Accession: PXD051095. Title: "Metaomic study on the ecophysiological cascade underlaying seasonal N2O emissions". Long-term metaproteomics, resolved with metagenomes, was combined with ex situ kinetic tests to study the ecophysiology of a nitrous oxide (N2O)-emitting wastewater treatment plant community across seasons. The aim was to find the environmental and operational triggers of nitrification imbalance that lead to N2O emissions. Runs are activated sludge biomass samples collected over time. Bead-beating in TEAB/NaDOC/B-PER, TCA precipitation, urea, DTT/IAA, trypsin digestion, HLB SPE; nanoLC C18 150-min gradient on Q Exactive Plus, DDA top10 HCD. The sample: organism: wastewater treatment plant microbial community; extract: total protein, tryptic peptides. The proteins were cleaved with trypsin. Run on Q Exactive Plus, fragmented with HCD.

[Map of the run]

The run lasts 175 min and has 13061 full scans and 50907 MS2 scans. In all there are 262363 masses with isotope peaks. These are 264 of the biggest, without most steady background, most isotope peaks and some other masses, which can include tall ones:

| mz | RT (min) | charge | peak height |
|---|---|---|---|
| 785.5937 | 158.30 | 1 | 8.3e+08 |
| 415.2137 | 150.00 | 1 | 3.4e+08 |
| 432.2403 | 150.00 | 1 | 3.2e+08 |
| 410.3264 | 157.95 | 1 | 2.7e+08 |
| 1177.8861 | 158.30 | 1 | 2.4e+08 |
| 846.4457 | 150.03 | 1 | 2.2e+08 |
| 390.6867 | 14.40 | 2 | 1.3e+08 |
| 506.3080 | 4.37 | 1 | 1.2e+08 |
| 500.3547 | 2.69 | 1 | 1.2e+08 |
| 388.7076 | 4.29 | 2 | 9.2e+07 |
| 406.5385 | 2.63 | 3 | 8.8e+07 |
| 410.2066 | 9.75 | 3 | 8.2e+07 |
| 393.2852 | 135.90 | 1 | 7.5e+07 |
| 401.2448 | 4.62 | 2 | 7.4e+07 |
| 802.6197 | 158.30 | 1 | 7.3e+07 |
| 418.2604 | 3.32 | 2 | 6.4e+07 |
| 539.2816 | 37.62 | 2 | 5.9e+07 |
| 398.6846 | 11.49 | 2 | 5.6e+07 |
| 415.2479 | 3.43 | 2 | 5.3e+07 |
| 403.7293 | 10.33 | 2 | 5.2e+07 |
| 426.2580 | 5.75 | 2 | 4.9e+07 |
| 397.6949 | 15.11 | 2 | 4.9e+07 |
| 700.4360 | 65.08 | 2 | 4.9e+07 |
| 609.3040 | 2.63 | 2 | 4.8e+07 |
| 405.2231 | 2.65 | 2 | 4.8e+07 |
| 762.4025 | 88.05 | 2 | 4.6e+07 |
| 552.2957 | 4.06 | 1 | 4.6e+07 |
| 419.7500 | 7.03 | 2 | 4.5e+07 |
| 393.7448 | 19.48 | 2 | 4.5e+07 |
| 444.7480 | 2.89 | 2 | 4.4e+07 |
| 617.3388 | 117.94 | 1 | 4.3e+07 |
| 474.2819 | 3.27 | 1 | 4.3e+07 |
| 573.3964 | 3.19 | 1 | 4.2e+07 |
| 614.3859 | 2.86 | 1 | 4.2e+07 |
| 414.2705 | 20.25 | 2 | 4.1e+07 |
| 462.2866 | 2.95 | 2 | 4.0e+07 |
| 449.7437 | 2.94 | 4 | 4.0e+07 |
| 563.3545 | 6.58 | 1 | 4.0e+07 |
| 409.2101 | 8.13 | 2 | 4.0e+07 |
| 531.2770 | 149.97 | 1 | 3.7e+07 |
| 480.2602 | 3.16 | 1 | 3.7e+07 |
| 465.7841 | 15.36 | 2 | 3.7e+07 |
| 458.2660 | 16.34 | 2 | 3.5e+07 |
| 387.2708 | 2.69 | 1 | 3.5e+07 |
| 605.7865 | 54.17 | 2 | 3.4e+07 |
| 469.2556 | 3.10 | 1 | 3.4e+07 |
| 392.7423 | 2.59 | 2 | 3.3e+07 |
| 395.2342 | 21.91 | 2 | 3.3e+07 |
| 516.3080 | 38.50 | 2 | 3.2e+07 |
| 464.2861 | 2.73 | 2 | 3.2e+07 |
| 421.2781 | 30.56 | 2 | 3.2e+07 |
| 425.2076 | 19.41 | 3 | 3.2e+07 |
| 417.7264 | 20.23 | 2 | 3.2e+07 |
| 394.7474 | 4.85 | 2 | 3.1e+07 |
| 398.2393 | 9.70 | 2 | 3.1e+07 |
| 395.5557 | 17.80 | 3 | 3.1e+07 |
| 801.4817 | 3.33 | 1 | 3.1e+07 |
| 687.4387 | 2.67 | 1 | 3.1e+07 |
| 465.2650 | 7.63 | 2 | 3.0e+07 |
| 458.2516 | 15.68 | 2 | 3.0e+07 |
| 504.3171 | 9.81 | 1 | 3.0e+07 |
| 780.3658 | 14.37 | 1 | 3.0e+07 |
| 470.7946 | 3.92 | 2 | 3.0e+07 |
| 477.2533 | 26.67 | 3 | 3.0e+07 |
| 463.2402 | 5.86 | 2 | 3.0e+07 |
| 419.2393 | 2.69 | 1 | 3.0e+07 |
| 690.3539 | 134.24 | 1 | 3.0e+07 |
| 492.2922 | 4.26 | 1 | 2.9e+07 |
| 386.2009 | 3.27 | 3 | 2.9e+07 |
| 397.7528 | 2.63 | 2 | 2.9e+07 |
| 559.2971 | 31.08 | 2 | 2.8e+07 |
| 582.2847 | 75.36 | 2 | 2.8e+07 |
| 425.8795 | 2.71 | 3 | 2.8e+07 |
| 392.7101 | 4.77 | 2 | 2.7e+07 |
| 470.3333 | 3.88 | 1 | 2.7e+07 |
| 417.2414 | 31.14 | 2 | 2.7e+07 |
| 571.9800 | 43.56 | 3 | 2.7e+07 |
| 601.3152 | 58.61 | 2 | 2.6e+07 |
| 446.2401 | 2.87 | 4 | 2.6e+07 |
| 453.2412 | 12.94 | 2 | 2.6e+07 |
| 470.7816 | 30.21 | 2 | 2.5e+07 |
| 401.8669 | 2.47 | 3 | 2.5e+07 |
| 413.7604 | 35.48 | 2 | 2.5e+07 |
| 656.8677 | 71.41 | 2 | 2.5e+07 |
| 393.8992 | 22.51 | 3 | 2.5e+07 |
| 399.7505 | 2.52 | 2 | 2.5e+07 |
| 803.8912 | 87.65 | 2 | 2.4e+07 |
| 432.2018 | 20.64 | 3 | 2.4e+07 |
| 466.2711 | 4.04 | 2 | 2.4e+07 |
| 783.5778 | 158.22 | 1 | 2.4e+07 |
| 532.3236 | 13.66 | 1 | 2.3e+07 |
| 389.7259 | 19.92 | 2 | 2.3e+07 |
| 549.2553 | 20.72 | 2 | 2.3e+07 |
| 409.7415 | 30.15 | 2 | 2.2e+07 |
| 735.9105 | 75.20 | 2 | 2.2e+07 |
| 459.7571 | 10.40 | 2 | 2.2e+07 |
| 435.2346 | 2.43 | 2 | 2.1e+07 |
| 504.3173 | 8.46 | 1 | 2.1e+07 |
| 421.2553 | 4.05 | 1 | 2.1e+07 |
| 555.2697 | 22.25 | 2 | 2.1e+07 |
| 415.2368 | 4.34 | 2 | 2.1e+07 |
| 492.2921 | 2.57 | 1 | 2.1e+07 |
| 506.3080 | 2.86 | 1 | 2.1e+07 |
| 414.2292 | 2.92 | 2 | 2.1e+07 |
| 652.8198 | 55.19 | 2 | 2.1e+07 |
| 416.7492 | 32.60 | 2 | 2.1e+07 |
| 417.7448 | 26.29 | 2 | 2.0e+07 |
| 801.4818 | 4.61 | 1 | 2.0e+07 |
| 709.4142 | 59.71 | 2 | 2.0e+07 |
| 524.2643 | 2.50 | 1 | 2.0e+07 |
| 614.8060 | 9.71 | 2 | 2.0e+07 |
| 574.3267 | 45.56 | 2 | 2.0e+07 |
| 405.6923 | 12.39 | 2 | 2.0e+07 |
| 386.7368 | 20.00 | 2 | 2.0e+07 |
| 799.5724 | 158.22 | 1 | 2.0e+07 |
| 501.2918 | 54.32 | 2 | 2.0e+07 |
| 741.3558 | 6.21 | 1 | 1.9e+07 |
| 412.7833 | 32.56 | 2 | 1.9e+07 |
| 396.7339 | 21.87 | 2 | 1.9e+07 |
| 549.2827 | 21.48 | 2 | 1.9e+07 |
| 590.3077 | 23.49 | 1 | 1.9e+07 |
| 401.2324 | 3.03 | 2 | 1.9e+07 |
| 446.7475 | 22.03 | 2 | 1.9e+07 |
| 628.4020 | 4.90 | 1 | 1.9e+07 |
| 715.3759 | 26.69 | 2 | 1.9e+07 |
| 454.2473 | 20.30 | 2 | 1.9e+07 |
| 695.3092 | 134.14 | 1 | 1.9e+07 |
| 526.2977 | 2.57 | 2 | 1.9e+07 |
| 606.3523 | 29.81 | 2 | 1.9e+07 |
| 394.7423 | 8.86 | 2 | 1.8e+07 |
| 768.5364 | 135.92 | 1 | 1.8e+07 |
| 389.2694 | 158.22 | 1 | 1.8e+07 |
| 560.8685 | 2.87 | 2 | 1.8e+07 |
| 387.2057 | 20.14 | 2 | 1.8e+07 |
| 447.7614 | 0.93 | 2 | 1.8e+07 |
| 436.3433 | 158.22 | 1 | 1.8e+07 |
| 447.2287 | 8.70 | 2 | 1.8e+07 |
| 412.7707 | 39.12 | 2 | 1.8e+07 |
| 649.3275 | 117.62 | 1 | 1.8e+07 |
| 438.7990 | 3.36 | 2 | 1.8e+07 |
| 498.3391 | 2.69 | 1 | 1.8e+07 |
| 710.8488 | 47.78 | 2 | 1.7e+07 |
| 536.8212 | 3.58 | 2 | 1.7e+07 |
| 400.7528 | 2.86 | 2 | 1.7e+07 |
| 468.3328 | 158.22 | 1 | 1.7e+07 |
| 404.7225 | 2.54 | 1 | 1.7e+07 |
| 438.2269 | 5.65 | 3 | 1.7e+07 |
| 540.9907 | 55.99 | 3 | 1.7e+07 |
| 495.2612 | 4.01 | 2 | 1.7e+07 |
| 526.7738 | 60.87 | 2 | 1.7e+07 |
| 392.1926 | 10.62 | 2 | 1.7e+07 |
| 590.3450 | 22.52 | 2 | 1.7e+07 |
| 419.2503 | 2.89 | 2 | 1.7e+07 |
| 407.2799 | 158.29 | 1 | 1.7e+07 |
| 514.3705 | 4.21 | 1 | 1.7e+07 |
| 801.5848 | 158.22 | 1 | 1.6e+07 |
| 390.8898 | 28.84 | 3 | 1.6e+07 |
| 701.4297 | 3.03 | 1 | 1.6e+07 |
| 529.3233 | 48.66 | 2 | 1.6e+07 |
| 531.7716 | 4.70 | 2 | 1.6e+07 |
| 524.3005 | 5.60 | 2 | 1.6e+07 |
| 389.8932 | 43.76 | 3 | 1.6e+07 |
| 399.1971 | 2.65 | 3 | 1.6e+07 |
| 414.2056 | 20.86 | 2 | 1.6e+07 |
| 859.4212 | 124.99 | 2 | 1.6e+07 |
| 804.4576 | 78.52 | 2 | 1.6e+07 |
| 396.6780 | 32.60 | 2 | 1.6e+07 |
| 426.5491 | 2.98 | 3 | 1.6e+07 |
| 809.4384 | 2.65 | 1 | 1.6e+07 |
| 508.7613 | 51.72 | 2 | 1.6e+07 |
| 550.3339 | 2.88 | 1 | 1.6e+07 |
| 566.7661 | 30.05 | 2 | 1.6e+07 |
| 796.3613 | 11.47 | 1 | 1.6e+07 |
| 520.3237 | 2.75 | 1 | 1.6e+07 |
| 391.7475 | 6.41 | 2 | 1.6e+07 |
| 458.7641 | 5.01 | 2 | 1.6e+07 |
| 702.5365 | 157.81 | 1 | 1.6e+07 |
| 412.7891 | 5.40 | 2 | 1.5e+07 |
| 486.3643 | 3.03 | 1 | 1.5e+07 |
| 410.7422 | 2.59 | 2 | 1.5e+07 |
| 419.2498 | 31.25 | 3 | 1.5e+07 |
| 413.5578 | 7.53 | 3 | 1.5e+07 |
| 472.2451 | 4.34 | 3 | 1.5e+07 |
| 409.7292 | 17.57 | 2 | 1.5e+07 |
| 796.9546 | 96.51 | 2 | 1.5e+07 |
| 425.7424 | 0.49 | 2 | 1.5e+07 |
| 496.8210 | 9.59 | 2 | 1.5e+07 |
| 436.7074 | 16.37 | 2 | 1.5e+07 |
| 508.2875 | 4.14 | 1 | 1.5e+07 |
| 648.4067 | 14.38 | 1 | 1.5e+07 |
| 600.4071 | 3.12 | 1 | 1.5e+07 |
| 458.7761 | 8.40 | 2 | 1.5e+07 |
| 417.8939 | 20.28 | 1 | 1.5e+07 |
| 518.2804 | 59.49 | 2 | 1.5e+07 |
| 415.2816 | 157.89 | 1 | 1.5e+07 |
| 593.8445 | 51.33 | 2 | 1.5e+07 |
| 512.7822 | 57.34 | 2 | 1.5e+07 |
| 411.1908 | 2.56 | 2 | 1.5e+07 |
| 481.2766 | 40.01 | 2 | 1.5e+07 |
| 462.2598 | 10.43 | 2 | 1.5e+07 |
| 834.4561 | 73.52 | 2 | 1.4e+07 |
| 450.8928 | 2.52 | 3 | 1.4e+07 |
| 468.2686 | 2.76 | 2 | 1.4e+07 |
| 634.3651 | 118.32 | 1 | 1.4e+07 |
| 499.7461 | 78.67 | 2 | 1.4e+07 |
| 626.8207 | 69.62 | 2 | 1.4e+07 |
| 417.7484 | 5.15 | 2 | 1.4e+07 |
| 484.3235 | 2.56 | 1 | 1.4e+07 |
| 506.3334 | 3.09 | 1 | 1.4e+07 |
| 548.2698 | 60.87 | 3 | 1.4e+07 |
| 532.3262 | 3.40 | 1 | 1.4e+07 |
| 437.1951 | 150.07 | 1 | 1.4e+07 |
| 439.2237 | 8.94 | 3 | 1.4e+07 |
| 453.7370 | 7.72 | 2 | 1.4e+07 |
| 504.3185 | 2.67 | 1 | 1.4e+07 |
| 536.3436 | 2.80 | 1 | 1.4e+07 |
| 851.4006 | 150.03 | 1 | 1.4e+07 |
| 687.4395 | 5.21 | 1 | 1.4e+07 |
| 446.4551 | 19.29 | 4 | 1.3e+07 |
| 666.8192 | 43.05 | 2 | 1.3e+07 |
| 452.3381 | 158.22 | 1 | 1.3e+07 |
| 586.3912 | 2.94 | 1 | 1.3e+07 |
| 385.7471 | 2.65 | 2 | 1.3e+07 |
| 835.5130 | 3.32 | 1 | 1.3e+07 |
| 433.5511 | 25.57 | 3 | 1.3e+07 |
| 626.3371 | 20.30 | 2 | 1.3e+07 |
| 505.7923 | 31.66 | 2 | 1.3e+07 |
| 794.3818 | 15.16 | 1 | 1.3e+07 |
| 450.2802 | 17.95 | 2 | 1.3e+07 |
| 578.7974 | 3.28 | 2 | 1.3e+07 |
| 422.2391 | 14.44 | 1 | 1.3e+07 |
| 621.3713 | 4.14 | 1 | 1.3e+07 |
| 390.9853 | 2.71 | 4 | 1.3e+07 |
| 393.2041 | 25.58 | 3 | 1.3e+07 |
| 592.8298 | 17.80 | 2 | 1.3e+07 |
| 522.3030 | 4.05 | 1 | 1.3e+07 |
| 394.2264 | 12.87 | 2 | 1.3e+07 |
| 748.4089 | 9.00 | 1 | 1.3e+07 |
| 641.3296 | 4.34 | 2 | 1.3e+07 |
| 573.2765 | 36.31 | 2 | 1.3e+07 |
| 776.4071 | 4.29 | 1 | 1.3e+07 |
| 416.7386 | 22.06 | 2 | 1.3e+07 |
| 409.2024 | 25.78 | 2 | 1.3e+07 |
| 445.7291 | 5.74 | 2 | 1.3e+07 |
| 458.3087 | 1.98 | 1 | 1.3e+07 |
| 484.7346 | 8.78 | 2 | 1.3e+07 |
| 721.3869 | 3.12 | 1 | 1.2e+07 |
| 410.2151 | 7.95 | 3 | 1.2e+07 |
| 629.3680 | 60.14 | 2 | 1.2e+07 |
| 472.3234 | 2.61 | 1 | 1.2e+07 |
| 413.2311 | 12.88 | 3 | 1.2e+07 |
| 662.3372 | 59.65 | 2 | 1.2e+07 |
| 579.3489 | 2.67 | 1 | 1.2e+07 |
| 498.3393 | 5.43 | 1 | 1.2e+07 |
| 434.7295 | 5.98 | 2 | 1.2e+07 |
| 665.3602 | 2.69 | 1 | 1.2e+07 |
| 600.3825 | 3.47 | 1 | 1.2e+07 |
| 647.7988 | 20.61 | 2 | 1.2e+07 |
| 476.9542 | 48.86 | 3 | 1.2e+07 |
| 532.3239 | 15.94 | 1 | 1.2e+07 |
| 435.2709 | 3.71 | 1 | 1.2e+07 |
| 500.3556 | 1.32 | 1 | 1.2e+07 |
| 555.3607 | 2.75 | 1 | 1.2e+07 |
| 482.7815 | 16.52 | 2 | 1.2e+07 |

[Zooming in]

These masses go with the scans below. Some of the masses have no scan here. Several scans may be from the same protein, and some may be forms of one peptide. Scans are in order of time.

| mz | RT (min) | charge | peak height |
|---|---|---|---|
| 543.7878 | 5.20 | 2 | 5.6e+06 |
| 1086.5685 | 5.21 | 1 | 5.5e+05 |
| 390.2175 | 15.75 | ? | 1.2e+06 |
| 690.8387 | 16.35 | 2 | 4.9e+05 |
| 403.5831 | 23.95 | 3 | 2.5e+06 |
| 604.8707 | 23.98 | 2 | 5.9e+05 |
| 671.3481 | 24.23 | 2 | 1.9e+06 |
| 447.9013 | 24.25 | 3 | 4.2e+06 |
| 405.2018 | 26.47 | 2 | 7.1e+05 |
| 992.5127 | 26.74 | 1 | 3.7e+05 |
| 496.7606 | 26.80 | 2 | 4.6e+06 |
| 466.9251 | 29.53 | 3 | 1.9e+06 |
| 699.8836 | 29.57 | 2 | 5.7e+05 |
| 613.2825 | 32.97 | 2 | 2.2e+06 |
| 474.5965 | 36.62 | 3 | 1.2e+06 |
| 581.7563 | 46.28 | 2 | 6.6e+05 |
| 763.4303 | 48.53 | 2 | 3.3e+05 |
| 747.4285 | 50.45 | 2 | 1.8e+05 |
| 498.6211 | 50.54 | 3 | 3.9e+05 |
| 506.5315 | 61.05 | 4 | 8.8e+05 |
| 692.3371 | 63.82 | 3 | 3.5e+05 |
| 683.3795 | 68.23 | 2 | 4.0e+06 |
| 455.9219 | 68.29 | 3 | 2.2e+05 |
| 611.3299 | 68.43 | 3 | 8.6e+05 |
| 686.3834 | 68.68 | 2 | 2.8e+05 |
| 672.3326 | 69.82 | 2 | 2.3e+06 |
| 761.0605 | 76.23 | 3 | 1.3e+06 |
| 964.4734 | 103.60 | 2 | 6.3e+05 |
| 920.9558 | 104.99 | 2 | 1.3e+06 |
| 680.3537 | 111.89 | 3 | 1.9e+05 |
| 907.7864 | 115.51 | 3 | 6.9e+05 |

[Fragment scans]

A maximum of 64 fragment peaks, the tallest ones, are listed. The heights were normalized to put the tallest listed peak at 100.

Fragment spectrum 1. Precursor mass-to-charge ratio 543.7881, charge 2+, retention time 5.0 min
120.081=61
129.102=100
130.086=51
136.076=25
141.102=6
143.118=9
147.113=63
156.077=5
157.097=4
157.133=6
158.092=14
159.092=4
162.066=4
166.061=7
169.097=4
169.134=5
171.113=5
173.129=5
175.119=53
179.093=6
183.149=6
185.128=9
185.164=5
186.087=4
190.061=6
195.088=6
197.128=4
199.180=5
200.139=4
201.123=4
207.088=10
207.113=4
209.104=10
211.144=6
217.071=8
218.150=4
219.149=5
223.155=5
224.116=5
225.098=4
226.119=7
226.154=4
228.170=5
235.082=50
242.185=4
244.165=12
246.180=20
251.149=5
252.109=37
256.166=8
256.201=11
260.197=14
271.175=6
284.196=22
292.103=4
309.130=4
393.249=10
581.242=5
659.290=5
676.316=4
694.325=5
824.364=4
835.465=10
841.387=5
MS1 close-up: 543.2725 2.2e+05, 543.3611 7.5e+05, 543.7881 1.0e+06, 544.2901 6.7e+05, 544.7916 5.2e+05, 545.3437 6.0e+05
Peak assignments:
y1: 147.113
y2: 246.180
y3: 393.249
y8: 835.465
b2: 252.109
b3: 309.130
b6: 581.242
b7: 694.325
b8: 841.387
y1-H2O: 129.102
y1-NH3: 130.086
y2-H2O: 228.170
b2-NH3: 235.082
b3-NH3: 292.103
b7-H2O: 676.316
b8-NH3: 824.364
a2: 224.116
internal AN-CO: 158.092
internal SL-CO: 173.129
internal AN: 186.087
internal HG: 195.088
internal SL: 201.123
imm F: 120.081
Rank 1: NHGANSLFVK
Confidence: 99%

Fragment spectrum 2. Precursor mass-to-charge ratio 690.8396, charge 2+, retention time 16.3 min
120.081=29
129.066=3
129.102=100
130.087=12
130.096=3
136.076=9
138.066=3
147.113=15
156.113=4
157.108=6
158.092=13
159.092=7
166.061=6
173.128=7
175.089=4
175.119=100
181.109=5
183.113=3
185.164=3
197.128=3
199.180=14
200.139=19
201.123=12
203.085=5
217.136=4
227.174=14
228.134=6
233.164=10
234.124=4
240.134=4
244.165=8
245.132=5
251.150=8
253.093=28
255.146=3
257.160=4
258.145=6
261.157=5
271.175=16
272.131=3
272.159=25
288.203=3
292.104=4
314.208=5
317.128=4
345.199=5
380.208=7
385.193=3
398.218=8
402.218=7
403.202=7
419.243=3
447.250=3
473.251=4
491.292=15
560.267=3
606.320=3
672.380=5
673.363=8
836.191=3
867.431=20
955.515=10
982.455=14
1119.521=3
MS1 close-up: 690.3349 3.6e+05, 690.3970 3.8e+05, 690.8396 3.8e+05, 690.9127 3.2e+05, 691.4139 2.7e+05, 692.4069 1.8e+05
Peak assignments:
y1: 175.119
y4: 491.292
y5: 606.320
y8: 867.431
y9: 982.455
y10: 1119.521
y10 2+: 560.267
b2: 261.157
b3: 398.218
y1-H2O: 157.108
y1-NH3: 158.092
b3-H2O: 380.208
a2: 233.164
imm F: 120.081
Rank 1: FLHDGGFDSTKR via the M+1 peak
Confidence: 99%

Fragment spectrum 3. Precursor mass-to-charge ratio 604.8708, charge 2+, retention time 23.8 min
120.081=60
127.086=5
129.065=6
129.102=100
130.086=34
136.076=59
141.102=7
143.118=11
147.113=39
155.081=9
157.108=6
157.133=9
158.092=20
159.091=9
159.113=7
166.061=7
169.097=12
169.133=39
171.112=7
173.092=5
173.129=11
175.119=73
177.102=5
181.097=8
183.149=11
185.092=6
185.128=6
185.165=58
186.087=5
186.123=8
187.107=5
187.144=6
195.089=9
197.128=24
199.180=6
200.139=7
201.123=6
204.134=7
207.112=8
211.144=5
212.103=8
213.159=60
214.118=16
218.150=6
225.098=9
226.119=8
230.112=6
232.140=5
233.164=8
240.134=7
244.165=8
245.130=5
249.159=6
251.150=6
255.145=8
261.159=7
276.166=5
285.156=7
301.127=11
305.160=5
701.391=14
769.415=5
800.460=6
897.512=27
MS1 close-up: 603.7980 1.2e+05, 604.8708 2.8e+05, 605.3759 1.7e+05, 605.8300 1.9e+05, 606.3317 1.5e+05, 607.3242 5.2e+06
Peak assignments:
y1: 147.113
y6: 701.391
y7: 800.460
y8: 897.512
b2: 213.159
y1-H2O: 129.102
y1-NH3: 130.086
a2: 185.165
Rank 1: LVVPVAERPTK
Confidence: 99%

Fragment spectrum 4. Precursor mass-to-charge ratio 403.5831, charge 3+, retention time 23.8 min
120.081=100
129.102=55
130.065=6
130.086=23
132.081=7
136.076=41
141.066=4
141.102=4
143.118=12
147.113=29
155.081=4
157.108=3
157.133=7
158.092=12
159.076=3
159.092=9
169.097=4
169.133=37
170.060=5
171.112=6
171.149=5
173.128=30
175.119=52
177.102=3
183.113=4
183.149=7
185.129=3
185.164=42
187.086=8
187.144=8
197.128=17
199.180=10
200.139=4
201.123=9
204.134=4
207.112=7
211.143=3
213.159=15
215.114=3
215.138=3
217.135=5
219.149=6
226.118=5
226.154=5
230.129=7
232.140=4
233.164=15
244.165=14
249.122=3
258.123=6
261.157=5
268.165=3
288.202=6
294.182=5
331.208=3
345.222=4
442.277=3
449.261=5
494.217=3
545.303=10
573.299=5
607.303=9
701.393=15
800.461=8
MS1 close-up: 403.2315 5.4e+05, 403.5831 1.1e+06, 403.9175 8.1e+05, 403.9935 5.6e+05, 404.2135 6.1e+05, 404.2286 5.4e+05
The same neutral mass as scan 3, in a different charge state and at about the same time. Shared peaks include scan 3's b2, y1, y6 and y7.
Peak assignments:
y1: 147.113
y6: 701.393
y7: 800.461
y8 2+: 449.261
b2: 213.159
y1-H2O: 129.102
y1-NH3: 130.086
a2: 185.164
Rank 1: LVVPVAERPTK
Confidence: 95%

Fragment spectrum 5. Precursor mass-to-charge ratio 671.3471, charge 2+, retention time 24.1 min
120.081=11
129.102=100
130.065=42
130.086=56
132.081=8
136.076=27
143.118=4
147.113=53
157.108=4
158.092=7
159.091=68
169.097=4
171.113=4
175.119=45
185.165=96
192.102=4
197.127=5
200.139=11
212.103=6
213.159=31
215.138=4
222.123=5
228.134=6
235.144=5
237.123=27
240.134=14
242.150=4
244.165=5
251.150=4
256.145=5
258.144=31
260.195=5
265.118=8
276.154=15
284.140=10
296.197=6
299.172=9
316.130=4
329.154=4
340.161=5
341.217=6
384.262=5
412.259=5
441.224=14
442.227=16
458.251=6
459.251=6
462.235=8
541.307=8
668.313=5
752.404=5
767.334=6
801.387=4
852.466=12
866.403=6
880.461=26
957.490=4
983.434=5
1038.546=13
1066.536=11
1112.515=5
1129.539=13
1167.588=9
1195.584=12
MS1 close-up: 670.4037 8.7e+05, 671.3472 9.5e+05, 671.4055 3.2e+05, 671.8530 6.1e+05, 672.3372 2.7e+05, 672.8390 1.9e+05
Peak assignments:
y1: 147.113
y2: 276.154
y3: 462.235
y6: 801.387
y7: 957.490
y9: 1129.539
b2: 213.159
b5: 541.307
b7: 752.404
b8: 880.461
b9: 1066.536
b10: 1195.584
y1-H2O: 129.102
y1-NH3: 130.086
y2-H2O: 258.144
y9-NH3: 1112.515
a2: 185.165
a8: 852.466
a9: 1038.546
a10: 1167.588
internal LG-CO: 143.118
internal LG: 171.113
internal PN: 212.103
internal WE: 316.130
internal GDR: 329.154
internal PNQ: 340.161
imm W: 159.091
Rank 1: VLGDRPNQWEK
Confidence: 99%

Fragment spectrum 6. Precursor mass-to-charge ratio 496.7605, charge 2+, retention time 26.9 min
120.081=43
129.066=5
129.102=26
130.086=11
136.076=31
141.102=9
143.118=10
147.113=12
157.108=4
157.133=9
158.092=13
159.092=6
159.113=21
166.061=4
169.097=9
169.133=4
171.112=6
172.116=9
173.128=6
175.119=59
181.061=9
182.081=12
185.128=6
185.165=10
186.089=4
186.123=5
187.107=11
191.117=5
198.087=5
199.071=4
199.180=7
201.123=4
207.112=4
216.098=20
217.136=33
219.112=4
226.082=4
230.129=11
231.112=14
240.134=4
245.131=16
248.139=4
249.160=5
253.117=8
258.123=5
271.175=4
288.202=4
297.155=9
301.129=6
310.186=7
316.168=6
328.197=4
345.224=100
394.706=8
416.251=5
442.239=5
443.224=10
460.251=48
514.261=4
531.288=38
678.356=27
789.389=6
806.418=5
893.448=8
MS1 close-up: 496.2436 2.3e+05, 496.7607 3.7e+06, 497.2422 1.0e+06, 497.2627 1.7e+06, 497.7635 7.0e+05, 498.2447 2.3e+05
Peak assignments:
y1: 175.119
y2: 288.202
y3: 345.224
y4: 460.251
y5: 531.288
y6: 678.356
y7: 806.418
y8: 893.448
b2: 187.107
y1-H2O: 157.108
y1-NH3: 158.092
y2-NH3: 271.175
y3-NH3: 328.197
y4-H2O: 442.239
y4-NH3: 443.224
y5-NH3: 514.261
y7-NH3: 789.389
b2-H2O: 169.097
b3-H2O: 297.155
a2: 159.113
internal GL-CO: 143.118
internal GL: 171.112
internal FA-CO: 191.117
internal SQ-H2O: 198.087
internal SQ: 216.098
internal FA: 219.112
imm F: 120.081
Rank 1: VSQFAN[Deamidated]GLR
Confidence: 99%

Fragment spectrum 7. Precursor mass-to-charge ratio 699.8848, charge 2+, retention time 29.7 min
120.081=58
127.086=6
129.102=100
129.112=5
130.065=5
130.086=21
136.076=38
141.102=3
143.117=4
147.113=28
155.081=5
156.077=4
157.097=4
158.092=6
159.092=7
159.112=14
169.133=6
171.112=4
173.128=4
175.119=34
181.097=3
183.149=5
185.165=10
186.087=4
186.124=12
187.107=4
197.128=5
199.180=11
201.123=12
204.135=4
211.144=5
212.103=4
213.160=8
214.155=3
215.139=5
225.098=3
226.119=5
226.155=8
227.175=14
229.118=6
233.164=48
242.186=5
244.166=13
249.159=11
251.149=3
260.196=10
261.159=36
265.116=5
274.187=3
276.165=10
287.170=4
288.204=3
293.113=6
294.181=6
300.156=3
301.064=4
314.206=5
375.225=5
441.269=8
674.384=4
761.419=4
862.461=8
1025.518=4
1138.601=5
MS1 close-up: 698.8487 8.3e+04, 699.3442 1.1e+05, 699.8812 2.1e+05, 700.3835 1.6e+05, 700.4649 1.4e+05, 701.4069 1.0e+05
Peak assignments:
y1: 147.113
y2: 244.166
y7: 674.384
y8: 761.419
y9: 862.461
y10: 1025.518
y11: 1138.601
b2: 261.159
y1-H2O: 129.102
y1-NH3: 130.086
y2-H2O: 226.155
a2: 233.164
internal TGK: 287.170
imm F: 120.081
imm Y: 136.076
Rank 1: FLLYTSGSTGKPK
Confidence: 99%

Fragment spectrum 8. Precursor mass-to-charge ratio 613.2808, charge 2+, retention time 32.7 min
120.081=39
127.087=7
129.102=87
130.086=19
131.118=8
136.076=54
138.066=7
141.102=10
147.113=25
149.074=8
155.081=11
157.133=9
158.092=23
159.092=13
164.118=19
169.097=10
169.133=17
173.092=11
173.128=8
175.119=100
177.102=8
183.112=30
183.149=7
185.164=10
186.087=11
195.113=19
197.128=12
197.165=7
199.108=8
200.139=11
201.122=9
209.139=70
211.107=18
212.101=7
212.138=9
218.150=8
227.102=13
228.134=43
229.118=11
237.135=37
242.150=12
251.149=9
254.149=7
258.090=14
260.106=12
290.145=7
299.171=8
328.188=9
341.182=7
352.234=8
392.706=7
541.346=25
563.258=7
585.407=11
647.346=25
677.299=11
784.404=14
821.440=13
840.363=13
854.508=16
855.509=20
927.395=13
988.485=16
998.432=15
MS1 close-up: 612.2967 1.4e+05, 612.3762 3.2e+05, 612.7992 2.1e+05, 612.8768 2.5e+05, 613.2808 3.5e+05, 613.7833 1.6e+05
Peak assignments:
y1: 175.119
y2: 290.145
y4: 563.258
y5: 677.299
y6: 840.363
y7: 927.395
y8: 998.432
b2: 228.134
b3: 299.171
y1-NH3: 158.092
b2-NH3: 211.107
a2: 200.139
imm Y: 136.076
Rank 1: LNASYNC[Carbamidomethyl]LDR
Confidence: 99%

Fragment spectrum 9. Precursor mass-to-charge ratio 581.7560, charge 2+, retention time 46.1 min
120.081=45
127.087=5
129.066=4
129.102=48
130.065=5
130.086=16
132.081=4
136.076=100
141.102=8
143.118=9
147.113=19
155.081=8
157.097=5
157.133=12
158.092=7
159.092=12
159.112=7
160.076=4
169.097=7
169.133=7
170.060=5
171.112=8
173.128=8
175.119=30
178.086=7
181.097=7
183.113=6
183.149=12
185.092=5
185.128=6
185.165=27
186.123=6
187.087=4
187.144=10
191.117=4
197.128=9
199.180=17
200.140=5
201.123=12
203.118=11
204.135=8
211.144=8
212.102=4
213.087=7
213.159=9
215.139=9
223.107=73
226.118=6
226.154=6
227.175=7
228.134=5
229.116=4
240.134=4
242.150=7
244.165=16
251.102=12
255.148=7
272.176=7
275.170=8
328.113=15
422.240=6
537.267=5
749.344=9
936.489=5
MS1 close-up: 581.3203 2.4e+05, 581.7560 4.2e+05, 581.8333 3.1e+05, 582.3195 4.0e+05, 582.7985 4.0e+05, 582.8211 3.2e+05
Peak assignments:
y1: 147.113
y2: 204.135
y3: 275.170
y4: 422.240
y5: 537.267
y7: 749.344
b2: 251.102
y1-H2O: 129.102
y1-NH3: 130.086
y2-H2O: 186.123
a2: 223.107
internal PDD: 328.113
imm F: 120.081
imm Y: 136.076
Rank 1: SYYPDDFAGK
Confidence: 99%

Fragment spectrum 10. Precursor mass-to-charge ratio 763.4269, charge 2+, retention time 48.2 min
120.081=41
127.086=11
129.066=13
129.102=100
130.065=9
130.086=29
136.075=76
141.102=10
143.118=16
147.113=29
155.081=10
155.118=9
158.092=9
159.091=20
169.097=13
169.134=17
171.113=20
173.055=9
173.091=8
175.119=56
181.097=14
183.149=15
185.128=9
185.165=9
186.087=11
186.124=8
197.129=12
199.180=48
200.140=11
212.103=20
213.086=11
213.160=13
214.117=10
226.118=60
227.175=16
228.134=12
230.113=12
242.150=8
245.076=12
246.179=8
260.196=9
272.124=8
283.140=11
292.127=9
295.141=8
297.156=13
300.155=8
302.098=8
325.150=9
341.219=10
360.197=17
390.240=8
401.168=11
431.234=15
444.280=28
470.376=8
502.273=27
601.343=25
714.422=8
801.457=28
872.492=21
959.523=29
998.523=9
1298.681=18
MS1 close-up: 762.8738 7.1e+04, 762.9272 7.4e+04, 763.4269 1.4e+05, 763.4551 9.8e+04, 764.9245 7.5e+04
Peak assignments:
y1: 175.119
y3: 360.197
y4: 431.234
y5: 502.273
y6: 601.343
y7: 714.422
y8: 801.457
y9: 872.492
y10: 959.523
y14: 1298.681
b2: 227.175
b4: 341.219
y1-NH3: 158.092
a2: 199.180
internal GGP: 212.103
internal IGG: 228.134
internal VAA: 242.150
internal GPQ: 283.140
Rank 1: LIGGPQSASLVAAGQR via the M+1 peak
Confidence: 99%

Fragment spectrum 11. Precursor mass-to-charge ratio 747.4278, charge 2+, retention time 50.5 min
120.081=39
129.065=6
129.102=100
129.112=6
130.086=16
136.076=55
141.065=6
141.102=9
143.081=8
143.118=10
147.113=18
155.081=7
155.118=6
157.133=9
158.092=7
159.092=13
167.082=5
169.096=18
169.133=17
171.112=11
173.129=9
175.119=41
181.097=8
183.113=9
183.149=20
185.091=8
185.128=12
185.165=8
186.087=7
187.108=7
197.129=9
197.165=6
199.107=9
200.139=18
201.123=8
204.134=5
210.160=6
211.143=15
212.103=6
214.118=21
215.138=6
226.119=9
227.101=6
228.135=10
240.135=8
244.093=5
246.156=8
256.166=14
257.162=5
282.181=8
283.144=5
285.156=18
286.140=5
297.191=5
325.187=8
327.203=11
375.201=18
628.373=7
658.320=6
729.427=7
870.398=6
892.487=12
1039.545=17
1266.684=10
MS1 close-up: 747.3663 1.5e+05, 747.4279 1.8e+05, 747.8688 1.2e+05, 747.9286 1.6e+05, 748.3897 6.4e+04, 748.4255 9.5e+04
Peak assignments:
y1: 175.119
y6: 628.373
y7: 729.427
y8: 892.487
y9: 1039.545
y11: 1266.684
y1-NH3: 158.092
b2-H2O: 210.160
b2-NH3: 211.143
b3-NH3: 325.187
internal VNI: 327.203
internal NIF: 375.201
imm F: 120.081
imm R: 129.112
imm Y: 136.076
Rank 1: KVNIFYTAPTAIR
Confidence: 99%

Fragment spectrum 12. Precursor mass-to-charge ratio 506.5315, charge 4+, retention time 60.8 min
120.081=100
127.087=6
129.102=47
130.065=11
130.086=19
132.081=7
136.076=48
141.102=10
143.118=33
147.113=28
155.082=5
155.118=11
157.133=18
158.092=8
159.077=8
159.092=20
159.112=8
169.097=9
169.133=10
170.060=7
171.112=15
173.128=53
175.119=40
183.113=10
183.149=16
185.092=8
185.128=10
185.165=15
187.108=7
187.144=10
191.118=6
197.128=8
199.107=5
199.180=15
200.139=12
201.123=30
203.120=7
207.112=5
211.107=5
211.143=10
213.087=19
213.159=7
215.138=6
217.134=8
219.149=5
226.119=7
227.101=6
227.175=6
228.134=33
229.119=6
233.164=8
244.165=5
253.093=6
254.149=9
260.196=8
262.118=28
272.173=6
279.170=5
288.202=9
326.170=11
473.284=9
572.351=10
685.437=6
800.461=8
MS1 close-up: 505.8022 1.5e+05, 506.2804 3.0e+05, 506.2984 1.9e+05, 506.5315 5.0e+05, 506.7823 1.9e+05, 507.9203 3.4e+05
Peak assignments:
y1: 147.113
y2: 260.196
y4 2+: 244.165
b2: 171.112
y1-H2O: 129.102
y1-NH3: 130.086
a2: 143.118
imm W: 159.092
Rank 1: VASIVSSHDKPEWVINIK via the M+1 peak
Confidence: 60%

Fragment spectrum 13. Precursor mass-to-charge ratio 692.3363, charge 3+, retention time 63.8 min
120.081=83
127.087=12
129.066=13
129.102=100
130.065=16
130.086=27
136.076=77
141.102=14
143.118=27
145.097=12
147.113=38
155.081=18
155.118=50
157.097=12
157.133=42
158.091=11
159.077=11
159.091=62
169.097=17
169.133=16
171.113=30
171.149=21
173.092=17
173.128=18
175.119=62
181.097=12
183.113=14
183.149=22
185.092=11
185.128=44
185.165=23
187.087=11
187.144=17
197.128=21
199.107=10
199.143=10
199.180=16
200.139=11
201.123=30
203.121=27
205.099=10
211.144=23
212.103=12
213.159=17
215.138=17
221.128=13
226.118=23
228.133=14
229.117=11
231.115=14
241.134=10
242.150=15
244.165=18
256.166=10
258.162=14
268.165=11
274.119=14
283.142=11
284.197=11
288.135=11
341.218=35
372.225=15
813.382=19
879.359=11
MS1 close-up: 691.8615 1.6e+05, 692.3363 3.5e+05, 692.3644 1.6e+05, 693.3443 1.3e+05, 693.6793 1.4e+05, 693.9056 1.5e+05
Peak assignments:
y1: 175.119
y7: 879.359
b8: 813.382
y1-NH3: 158.091
b4-H2O 2+: 241.134
Rank 1: DRINDAGAVAVITADEQC[Carbamidomethyl]R via the M+1 peak
Confidence: 35%

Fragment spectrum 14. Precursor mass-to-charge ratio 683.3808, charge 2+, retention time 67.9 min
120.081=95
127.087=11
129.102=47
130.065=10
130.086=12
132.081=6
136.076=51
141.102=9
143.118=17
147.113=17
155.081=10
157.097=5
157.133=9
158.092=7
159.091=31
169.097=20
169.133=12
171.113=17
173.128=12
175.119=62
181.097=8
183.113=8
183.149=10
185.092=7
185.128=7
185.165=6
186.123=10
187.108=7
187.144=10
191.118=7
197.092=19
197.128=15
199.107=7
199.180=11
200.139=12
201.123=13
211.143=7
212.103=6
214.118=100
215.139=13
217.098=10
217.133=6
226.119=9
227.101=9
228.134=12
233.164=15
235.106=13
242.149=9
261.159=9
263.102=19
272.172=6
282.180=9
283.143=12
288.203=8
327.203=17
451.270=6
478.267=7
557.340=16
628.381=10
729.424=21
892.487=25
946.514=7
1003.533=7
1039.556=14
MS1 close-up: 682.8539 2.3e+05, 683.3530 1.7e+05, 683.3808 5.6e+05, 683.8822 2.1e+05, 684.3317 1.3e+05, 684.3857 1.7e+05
Compared with scan 11, the neutral mass is about 128.09 Da lighter. The peaks in common include that scan's y1, y6, y7, y8 and y9.
Peak assignments:
y1: 175.119
y2: 288.203
y5: 557.340
y6: 628.381
y7: 729.424
y8: 892.487
y9: 1039.556
b2: 214.118
b3: 327.203
y1-NH3: 158.092
b2-NH3: 197.092
a2: 186.123
internal AP-CO: 141.102
internal AI-CO: 157.133
internal AP: 169.097
internal PT-CO: 171.113
internal PT-H2O: 181.097
internal AI: 185.128
internal PT: 199.107
internal NI-CO: 200.139
internal NI: 228.134
internal IF-CO: 233.164
internal IF: 261.159
imm F: 120.081
imm Y: 136.076
Rank 1: VNIFYTAPTAIR
Confidence: 99%

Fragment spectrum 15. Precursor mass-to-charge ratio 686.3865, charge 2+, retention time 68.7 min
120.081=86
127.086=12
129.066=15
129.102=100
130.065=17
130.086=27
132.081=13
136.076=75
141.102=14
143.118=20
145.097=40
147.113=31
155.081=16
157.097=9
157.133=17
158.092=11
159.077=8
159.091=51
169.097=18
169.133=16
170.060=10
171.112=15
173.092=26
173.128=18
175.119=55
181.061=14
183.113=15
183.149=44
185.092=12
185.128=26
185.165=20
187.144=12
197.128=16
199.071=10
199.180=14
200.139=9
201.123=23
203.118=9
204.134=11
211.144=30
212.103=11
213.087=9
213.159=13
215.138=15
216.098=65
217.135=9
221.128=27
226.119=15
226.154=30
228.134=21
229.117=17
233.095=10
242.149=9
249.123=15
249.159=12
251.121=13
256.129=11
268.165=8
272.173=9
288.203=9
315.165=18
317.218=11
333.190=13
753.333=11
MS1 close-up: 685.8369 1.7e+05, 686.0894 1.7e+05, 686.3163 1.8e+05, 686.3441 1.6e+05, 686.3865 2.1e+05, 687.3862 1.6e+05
Peak assignments:
y1: 147.113
y2: 204.134
y3: 317.218
b2: 216.098
b3: 315.165
y1-H2O: 129.102
y1-NH3: 130.086
b2-NH3: 199.071
Rank 1: SQVINLAAAADLGK via the M+1 peak
Confidence: 30%

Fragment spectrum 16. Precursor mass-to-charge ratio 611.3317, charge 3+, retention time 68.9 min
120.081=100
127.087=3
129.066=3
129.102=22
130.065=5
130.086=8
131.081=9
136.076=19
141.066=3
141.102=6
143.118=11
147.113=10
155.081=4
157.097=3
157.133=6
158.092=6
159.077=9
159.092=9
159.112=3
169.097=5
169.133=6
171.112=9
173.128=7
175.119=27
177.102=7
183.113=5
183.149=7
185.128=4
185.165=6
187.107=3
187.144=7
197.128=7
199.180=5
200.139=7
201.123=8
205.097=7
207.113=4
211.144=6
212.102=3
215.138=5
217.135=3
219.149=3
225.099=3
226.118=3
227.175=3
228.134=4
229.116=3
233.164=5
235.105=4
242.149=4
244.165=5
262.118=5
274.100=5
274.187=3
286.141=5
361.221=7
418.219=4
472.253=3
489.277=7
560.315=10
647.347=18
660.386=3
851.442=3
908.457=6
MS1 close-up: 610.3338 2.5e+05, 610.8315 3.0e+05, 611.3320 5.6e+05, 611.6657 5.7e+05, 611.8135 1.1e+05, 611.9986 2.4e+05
Peak assignments:
y1: 175.119
y2: 274.187
y3: 361.221
y4: 489.277
y5: 560.315
y6: 647.347
y8: 851.442
y9: 908.457
b2: 171.112
b3: 242.149
y1-NH3: 158.092
y4-NH3: 472.253
b7-H2O: 660.386
a2: 143.118
internal GA: 129.066
internal SA-CO: 131.081
internal SA-H2O: 141.066
internal AI-CO: 157.133
internal SA: 159.077
internal SV-CO: 159.112
internal SV-H2O: 169.097
internal FG-CO: 177.102
internal AI: 185.128
internal SV: 187.107
internal FG: 205.097
internal HS: 225.099
internal FGG: 262.118
imm F: 120.081
Rank 1: IGAIHSVVFGGFSAQSVR
Confidence: 99%

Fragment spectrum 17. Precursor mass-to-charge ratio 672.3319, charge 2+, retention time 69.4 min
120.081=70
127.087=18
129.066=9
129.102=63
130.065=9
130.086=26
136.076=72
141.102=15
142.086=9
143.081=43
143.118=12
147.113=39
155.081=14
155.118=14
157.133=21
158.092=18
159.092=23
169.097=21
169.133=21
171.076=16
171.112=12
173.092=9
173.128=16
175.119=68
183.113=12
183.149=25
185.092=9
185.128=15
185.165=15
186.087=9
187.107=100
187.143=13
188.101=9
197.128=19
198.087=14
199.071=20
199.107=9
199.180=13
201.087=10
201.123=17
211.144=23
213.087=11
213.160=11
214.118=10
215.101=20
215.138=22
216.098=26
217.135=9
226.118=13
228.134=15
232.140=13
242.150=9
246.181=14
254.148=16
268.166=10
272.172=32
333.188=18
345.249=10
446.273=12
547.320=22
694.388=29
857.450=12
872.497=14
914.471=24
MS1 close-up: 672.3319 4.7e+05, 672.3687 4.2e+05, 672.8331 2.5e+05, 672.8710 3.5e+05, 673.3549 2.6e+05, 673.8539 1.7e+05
Peak assignments:
y1: 175.119
y2: 232.140
y3: 333.188
y4: 446.273
y5: 547.320
y6: 694.388
y7: 857.450
y8: 914.471
b2: 215.101
y1-NH3: 158.092
a2: 187.107
imm F: 120.081
imm Y: 136.076
Rank 1: DVNTGYFTITGR
Confidence: 99%

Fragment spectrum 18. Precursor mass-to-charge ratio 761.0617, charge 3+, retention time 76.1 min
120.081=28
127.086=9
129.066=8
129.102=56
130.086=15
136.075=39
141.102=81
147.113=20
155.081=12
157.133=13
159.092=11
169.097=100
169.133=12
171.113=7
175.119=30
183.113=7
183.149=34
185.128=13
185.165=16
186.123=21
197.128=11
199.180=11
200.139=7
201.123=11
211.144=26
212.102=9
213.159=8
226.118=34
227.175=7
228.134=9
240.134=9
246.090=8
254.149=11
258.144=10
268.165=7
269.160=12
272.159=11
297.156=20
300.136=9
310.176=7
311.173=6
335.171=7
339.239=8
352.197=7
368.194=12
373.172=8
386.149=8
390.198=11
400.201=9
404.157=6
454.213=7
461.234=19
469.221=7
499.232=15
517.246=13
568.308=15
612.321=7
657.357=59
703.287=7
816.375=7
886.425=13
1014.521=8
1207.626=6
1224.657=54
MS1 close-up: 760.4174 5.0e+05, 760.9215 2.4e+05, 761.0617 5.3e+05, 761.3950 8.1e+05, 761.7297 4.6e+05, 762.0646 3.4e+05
Peak assignments:
y1: 147.113
y3: 390.198
y4: 461.234
y6: 657.357
y8: 886.425
y9: 1014.521
y11: 1224.657
b2: 129.066
b3: 226.118
b4: 297.156
y1-H2O: 129.102
y1-NH3: 130.086
y2-H2O: 258.144
y3-NH3: 373.172
y11-NH3: 1207.626
a4: 269.160
internal APA: 240.134
internal MGG: 246.090
internal SAL-H2O: 254.149
internal PVA: 268.165
internal SAL: 272.159
internal PAM: 300.136
internal PIK: 339.239
internal PIKND: 568.308
Rank 1: GAPAMGGMSALIPIKNDPVANEK
Confidence: 90%

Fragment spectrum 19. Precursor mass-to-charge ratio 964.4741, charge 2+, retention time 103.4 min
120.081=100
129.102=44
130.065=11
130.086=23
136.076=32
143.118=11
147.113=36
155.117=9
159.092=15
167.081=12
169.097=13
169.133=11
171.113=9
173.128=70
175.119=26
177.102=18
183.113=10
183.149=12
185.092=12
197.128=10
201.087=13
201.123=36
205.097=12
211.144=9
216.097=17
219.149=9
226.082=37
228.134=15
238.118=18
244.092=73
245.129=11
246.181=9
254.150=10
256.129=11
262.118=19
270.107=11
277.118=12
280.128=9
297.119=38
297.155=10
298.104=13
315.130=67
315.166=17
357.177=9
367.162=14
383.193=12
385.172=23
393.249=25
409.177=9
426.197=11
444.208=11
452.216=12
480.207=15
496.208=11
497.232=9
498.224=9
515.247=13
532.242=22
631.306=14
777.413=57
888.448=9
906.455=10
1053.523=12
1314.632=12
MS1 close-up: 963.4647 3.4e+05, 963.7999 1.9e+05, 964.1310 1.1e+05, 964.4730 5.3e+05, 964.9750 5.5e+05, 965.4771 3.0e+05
Peak assignments:
y1: 147.113
y2: 246.181
y3: 393.249
y7: 777.413
y8: 906.455
y9: 1053.523
y11: 1314.632
b2: 201.123
b3: 315.166
b4: 444.208
b5: 515.247
y1-H2O: 129.102
y1-NH3: 130.086
y8-H2O: 888.448
b2-H2O: 183.113
b3-H2O: 297.155
b4-H2O: 426.197
b5-H2O: 497.232
b5-NH3: 498.224
a2: 173.128
internal PSA-H2O: 238.118
internal PSA: 256.129
internal NEA-H2O: 297.119
internal NEA: 315.130
internal LNE: 357.177
internal EPSA: 385.172
internal PSAEF: 532.242
internal PSAEFV: 631.306
imm F: 120.081
Rank 1: SLNEAVNFFEPSAEFVK
Confidence: 99%

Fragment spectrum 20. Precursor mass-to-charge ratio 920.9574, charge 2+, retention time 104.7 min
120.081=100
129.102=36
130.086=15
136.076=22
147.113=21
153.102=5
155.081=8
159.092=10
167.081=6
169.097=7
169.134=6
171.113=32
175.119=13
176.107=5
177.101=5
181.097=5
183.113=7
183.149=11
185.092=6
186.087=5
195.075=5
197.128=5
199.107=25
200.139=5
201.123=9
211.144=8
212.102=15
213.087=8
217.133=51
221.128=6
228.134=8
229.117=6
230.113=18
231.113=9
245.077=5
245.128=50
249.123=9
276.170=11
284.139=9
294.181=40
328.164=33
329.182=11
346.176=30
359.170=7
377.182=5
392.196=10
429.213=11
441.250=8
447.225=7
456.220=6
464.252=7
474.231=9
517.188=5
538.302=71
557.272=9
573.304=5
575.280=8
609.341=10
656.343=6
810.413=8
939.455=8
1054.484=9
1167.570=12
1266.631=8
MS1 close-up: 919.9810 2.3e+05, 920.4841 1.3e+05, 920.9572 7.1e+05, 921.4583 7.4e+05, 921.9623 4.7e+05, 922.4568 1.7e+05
Peak assignments:
y1: 147.113
y2: 294.181
y3: 441.250
y4: 538.302
y5: 609.341
y7: 810.413
y8: 939.455
y9: 1054.484
y10: 1167.570
y11: 1266.631
b2: 199.107
b3: 346.176
b4: 447.225
b5: 575.280
y1-H2O: 129.102
y1-NH3: 130.086
y2-H2O: 276.170
b2-H2O: 181.097
b3-H2O: 328.164
b4-H2O: 429.213
b5-H2O: 557.272
b6-H2O: 656.343
a2: 171.113
internal AP: 169.097
internal NA: 186.087
internal QV-CO: 200.139
internal LD-CO: 201.123
internal TQ-H2O: 212.102
internal PF-CO: 217.133
internal FT-CO: 221.128
internal QV: 228.134
internal LD: 229.117
internal TQ: 230.113
internal FT-H2O: 231.113
internal DE: 245.077
internal PF: 245.128
internal FT: 249.123
internal TQV: 329.182
internal FTQ-H2O: 359.170
internal FTQ: 377.182
internal PFF: 392.196
internal PFTQ: 474.231
internal PFTQV: 573.304
imm F: 120.081
Rank 1: TPFTQVLDESNAPFFK
Confidence: 99%

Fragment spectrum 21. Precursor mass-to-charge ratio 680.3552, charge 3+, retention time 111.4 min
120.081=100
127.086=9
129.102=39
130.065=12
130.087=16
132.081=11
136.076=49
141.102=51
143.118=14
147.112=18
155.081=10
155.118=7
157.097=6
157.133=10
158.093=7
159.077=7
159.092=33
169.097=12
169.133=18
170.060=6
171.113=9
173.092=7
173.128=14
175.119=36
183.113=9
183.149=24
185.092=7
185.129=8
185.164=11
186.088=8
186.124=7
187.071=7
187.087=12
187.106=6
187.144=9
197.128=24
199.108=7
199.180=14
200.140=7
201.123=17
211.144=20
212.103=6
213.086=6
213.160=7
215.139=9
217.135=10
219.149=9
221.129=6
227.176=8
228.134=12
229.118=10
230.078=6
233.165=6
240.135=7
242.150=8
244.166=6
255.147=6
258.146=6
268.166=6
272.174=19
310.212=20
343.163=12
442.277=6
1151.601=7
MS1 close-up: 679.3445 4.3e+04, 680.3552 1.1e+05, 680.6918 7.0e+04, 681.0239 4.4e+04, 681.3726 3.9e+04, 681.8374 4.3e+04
Peak assignments:
y1: 175.119
y2: 272.174
y4: 442.277
y10: 1151.601
y1-NH3: 158.093
y2-NH3: 255.147
internal GLP: 268.166
internal NDI: 343.163
imm F: 120.081
imm W: 159.092
Rank 1: LWNDIFVMAQEHIGLPR
Confidence: 40%

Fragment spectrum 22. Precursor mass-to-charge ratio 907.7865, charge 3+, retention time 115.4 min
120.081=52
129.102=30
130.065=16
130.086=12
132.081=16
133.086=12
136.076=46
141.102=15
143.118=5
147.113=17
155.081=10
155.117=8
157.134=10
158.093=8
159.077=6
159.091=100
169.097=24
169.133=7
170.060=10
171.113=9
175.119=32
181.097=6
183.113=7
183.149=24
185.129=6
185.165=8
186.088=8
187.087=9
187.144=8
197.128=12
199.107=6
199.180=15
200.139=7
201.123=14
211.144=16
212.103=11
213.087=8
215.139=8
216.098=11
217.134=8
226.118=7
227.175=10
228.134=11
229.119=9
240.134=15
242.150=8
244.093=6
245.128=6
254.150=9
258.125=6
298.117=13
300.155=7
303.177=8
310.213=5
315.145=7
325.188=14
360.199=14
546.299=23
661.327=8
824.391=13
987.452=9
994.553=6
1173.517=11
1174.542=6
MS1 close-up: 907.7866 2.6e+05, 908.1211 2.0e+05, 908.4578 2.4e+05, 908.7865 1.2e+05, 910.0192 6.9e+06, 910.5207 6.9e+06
Peak assignments:
y1: 175.119
y3: 303.177
y4: 360.199
y6: 546.299
y7: 661.327
y8: 824.391
y9: 987.452
b2: 227.175
b10: 994.553
y1-NH3: 158.093
a2: 199.180
internal GGA: 186.088
internal PAA: 240.134
internal PIN: 325.188
imm Y: 136.076
imm W: 159.091
Rank 1: LLGTVGEPINPAAWQWYYDSVGGAR via the M+1 peak
Confidence: 85%

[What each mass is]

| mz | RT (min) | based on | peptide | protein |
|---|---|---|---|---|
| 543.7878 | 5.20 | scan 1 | NHGANSLFVK | C-type cytochrome (A0ABX1TWZ3) |
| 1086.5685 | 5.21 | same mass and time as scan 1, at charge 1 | NHGANSLFVK | C-type cytochrome (A0ABX1TWZ3) |
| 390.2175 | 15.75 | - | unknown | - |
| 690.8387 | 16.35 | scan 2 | FLHDGGFDSTKR via the M+1 peak | C-type cytochrome (A0ABX1TWZ3) |
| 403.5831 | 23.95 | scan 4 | LVVPVAERPTK | C-type cytochrome (A0ABX1TWZ3) |
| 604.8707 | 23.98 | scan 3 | LVVPVAERPTK | C-type cytochrome (A0ABX1TWZ3) |
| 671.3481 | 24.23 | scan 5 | VLGDRPNQWEK | Malate synthase (A0A5S4EKE7) |
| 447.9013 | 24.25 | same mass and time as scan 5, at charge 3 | VLGDRPNQWEK | Malate synthase (A0A5S4EKE7) |
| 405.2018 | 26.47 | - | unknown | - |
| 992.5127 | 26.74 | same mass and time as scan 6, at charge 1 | VSQFAN[Deamidated]GLR | acsA |
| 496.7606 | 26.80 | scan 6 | VSQFAN[Deamidated]GLR | acsA |
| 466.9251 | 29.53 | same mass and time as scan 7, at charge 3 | FLLYTSGSTGKPK | acsA |
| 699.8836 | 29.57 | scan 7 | FLLYTSGSTGKPK | acsA |
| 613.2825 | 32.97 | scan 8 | LNASYNC[Carbamidomethyl]LDR | a variant or close relative of acsA |
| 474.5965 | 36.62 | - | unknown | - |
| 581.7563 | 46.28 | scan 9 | SYYPDDFAGK | acsA |
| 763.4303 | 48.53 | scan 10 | LIGGPQSASLVAAGQR via the M+1 peak | a variant or close relative of Multihaem cytochrome c (A0ABN7LRT2) |
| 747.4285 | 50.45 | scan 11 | KVNIFYTAPTAIR | acsA |
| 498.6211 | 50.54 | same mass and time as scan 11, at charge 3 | KVNIFYTAPTAIR | acsA |
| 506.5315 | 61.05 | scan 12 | VASIVSSHDKPEWVINIK via the M+1 peak (uncertain) | C-type cytochrome (A0ABX1TWZ3), if the peptide is right |
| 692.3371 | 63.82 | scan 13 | DRINDAGAVAVITADEQC[Carbamidomethyl]R via the M+1 peak (only a guess) | acsA, if the peptide is right |
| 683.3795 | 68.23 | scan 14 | VNIFYTAPTAIR | acsA |
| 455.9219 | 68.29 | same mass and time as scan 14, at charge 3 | VNIFYTAPTAIR | acsA |
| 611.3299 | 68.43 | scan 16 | IGAIHSVVFGGFSAQSVR | acsA |
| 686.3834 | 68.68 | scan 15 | SQVINLAAAADLGK via the M+1 peak (only a guess) | C-type cytochrome (A0ABX1TWZ3), if the peptide is right |
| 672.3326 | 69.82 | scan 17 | DVNTGYFTITGR | a variant or close relative of acsA |
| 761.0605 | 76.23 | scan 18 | GAPAMGGMSALIPIKNDPVANEK | Malate synthase (A0A5S4EKE7) |
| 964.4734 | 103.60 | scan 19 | SLNEAVNFFEPSAEFVK | acsA |
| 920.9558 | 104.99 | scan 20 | TPFTQVLDESNAPFFK | a variant or close relative of acsA |
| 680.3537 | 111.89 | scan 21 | LWNDIFVMAQEHIGLPR (only a guess) | a variant or close relative of Malate synthase (A0A5S4EKE7), if the peptide is right |
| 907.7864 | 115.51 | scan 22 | LLGTVGEPINPAAWQWYYDSVGGAR via the M+1 peak | acsA |

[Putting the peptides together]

- Scans 1, 2, 3 and 4: 3 peptides of C-type cytochrome (E4Q23_14145, A0ABX1TWZ3, Candidatus Accumulibacter). These scans cover residues 136-146, 330-341 and 423-432 of its 554 residues. Scans 12 and 15 may belong here too.
- Scans 5 and 18: 2 peptides of Malate synthase (ACCUM_0476, A0A5S4EKE7, Candidatus Accumulibacter). These scans cover residues 321-343 and 381-391 of its 532 residues. Scan 21 may belong here too.
- Scans 6, 7, 8, 9, 11, 14, 16, 17, 19, 20 and 22: 11 peptides of Acetyl-coenzyme A synthetase (acsA, A0A5S4EM92, Candidatus Accumulibacter) or of its close relatives. Scan 13 may belong here too.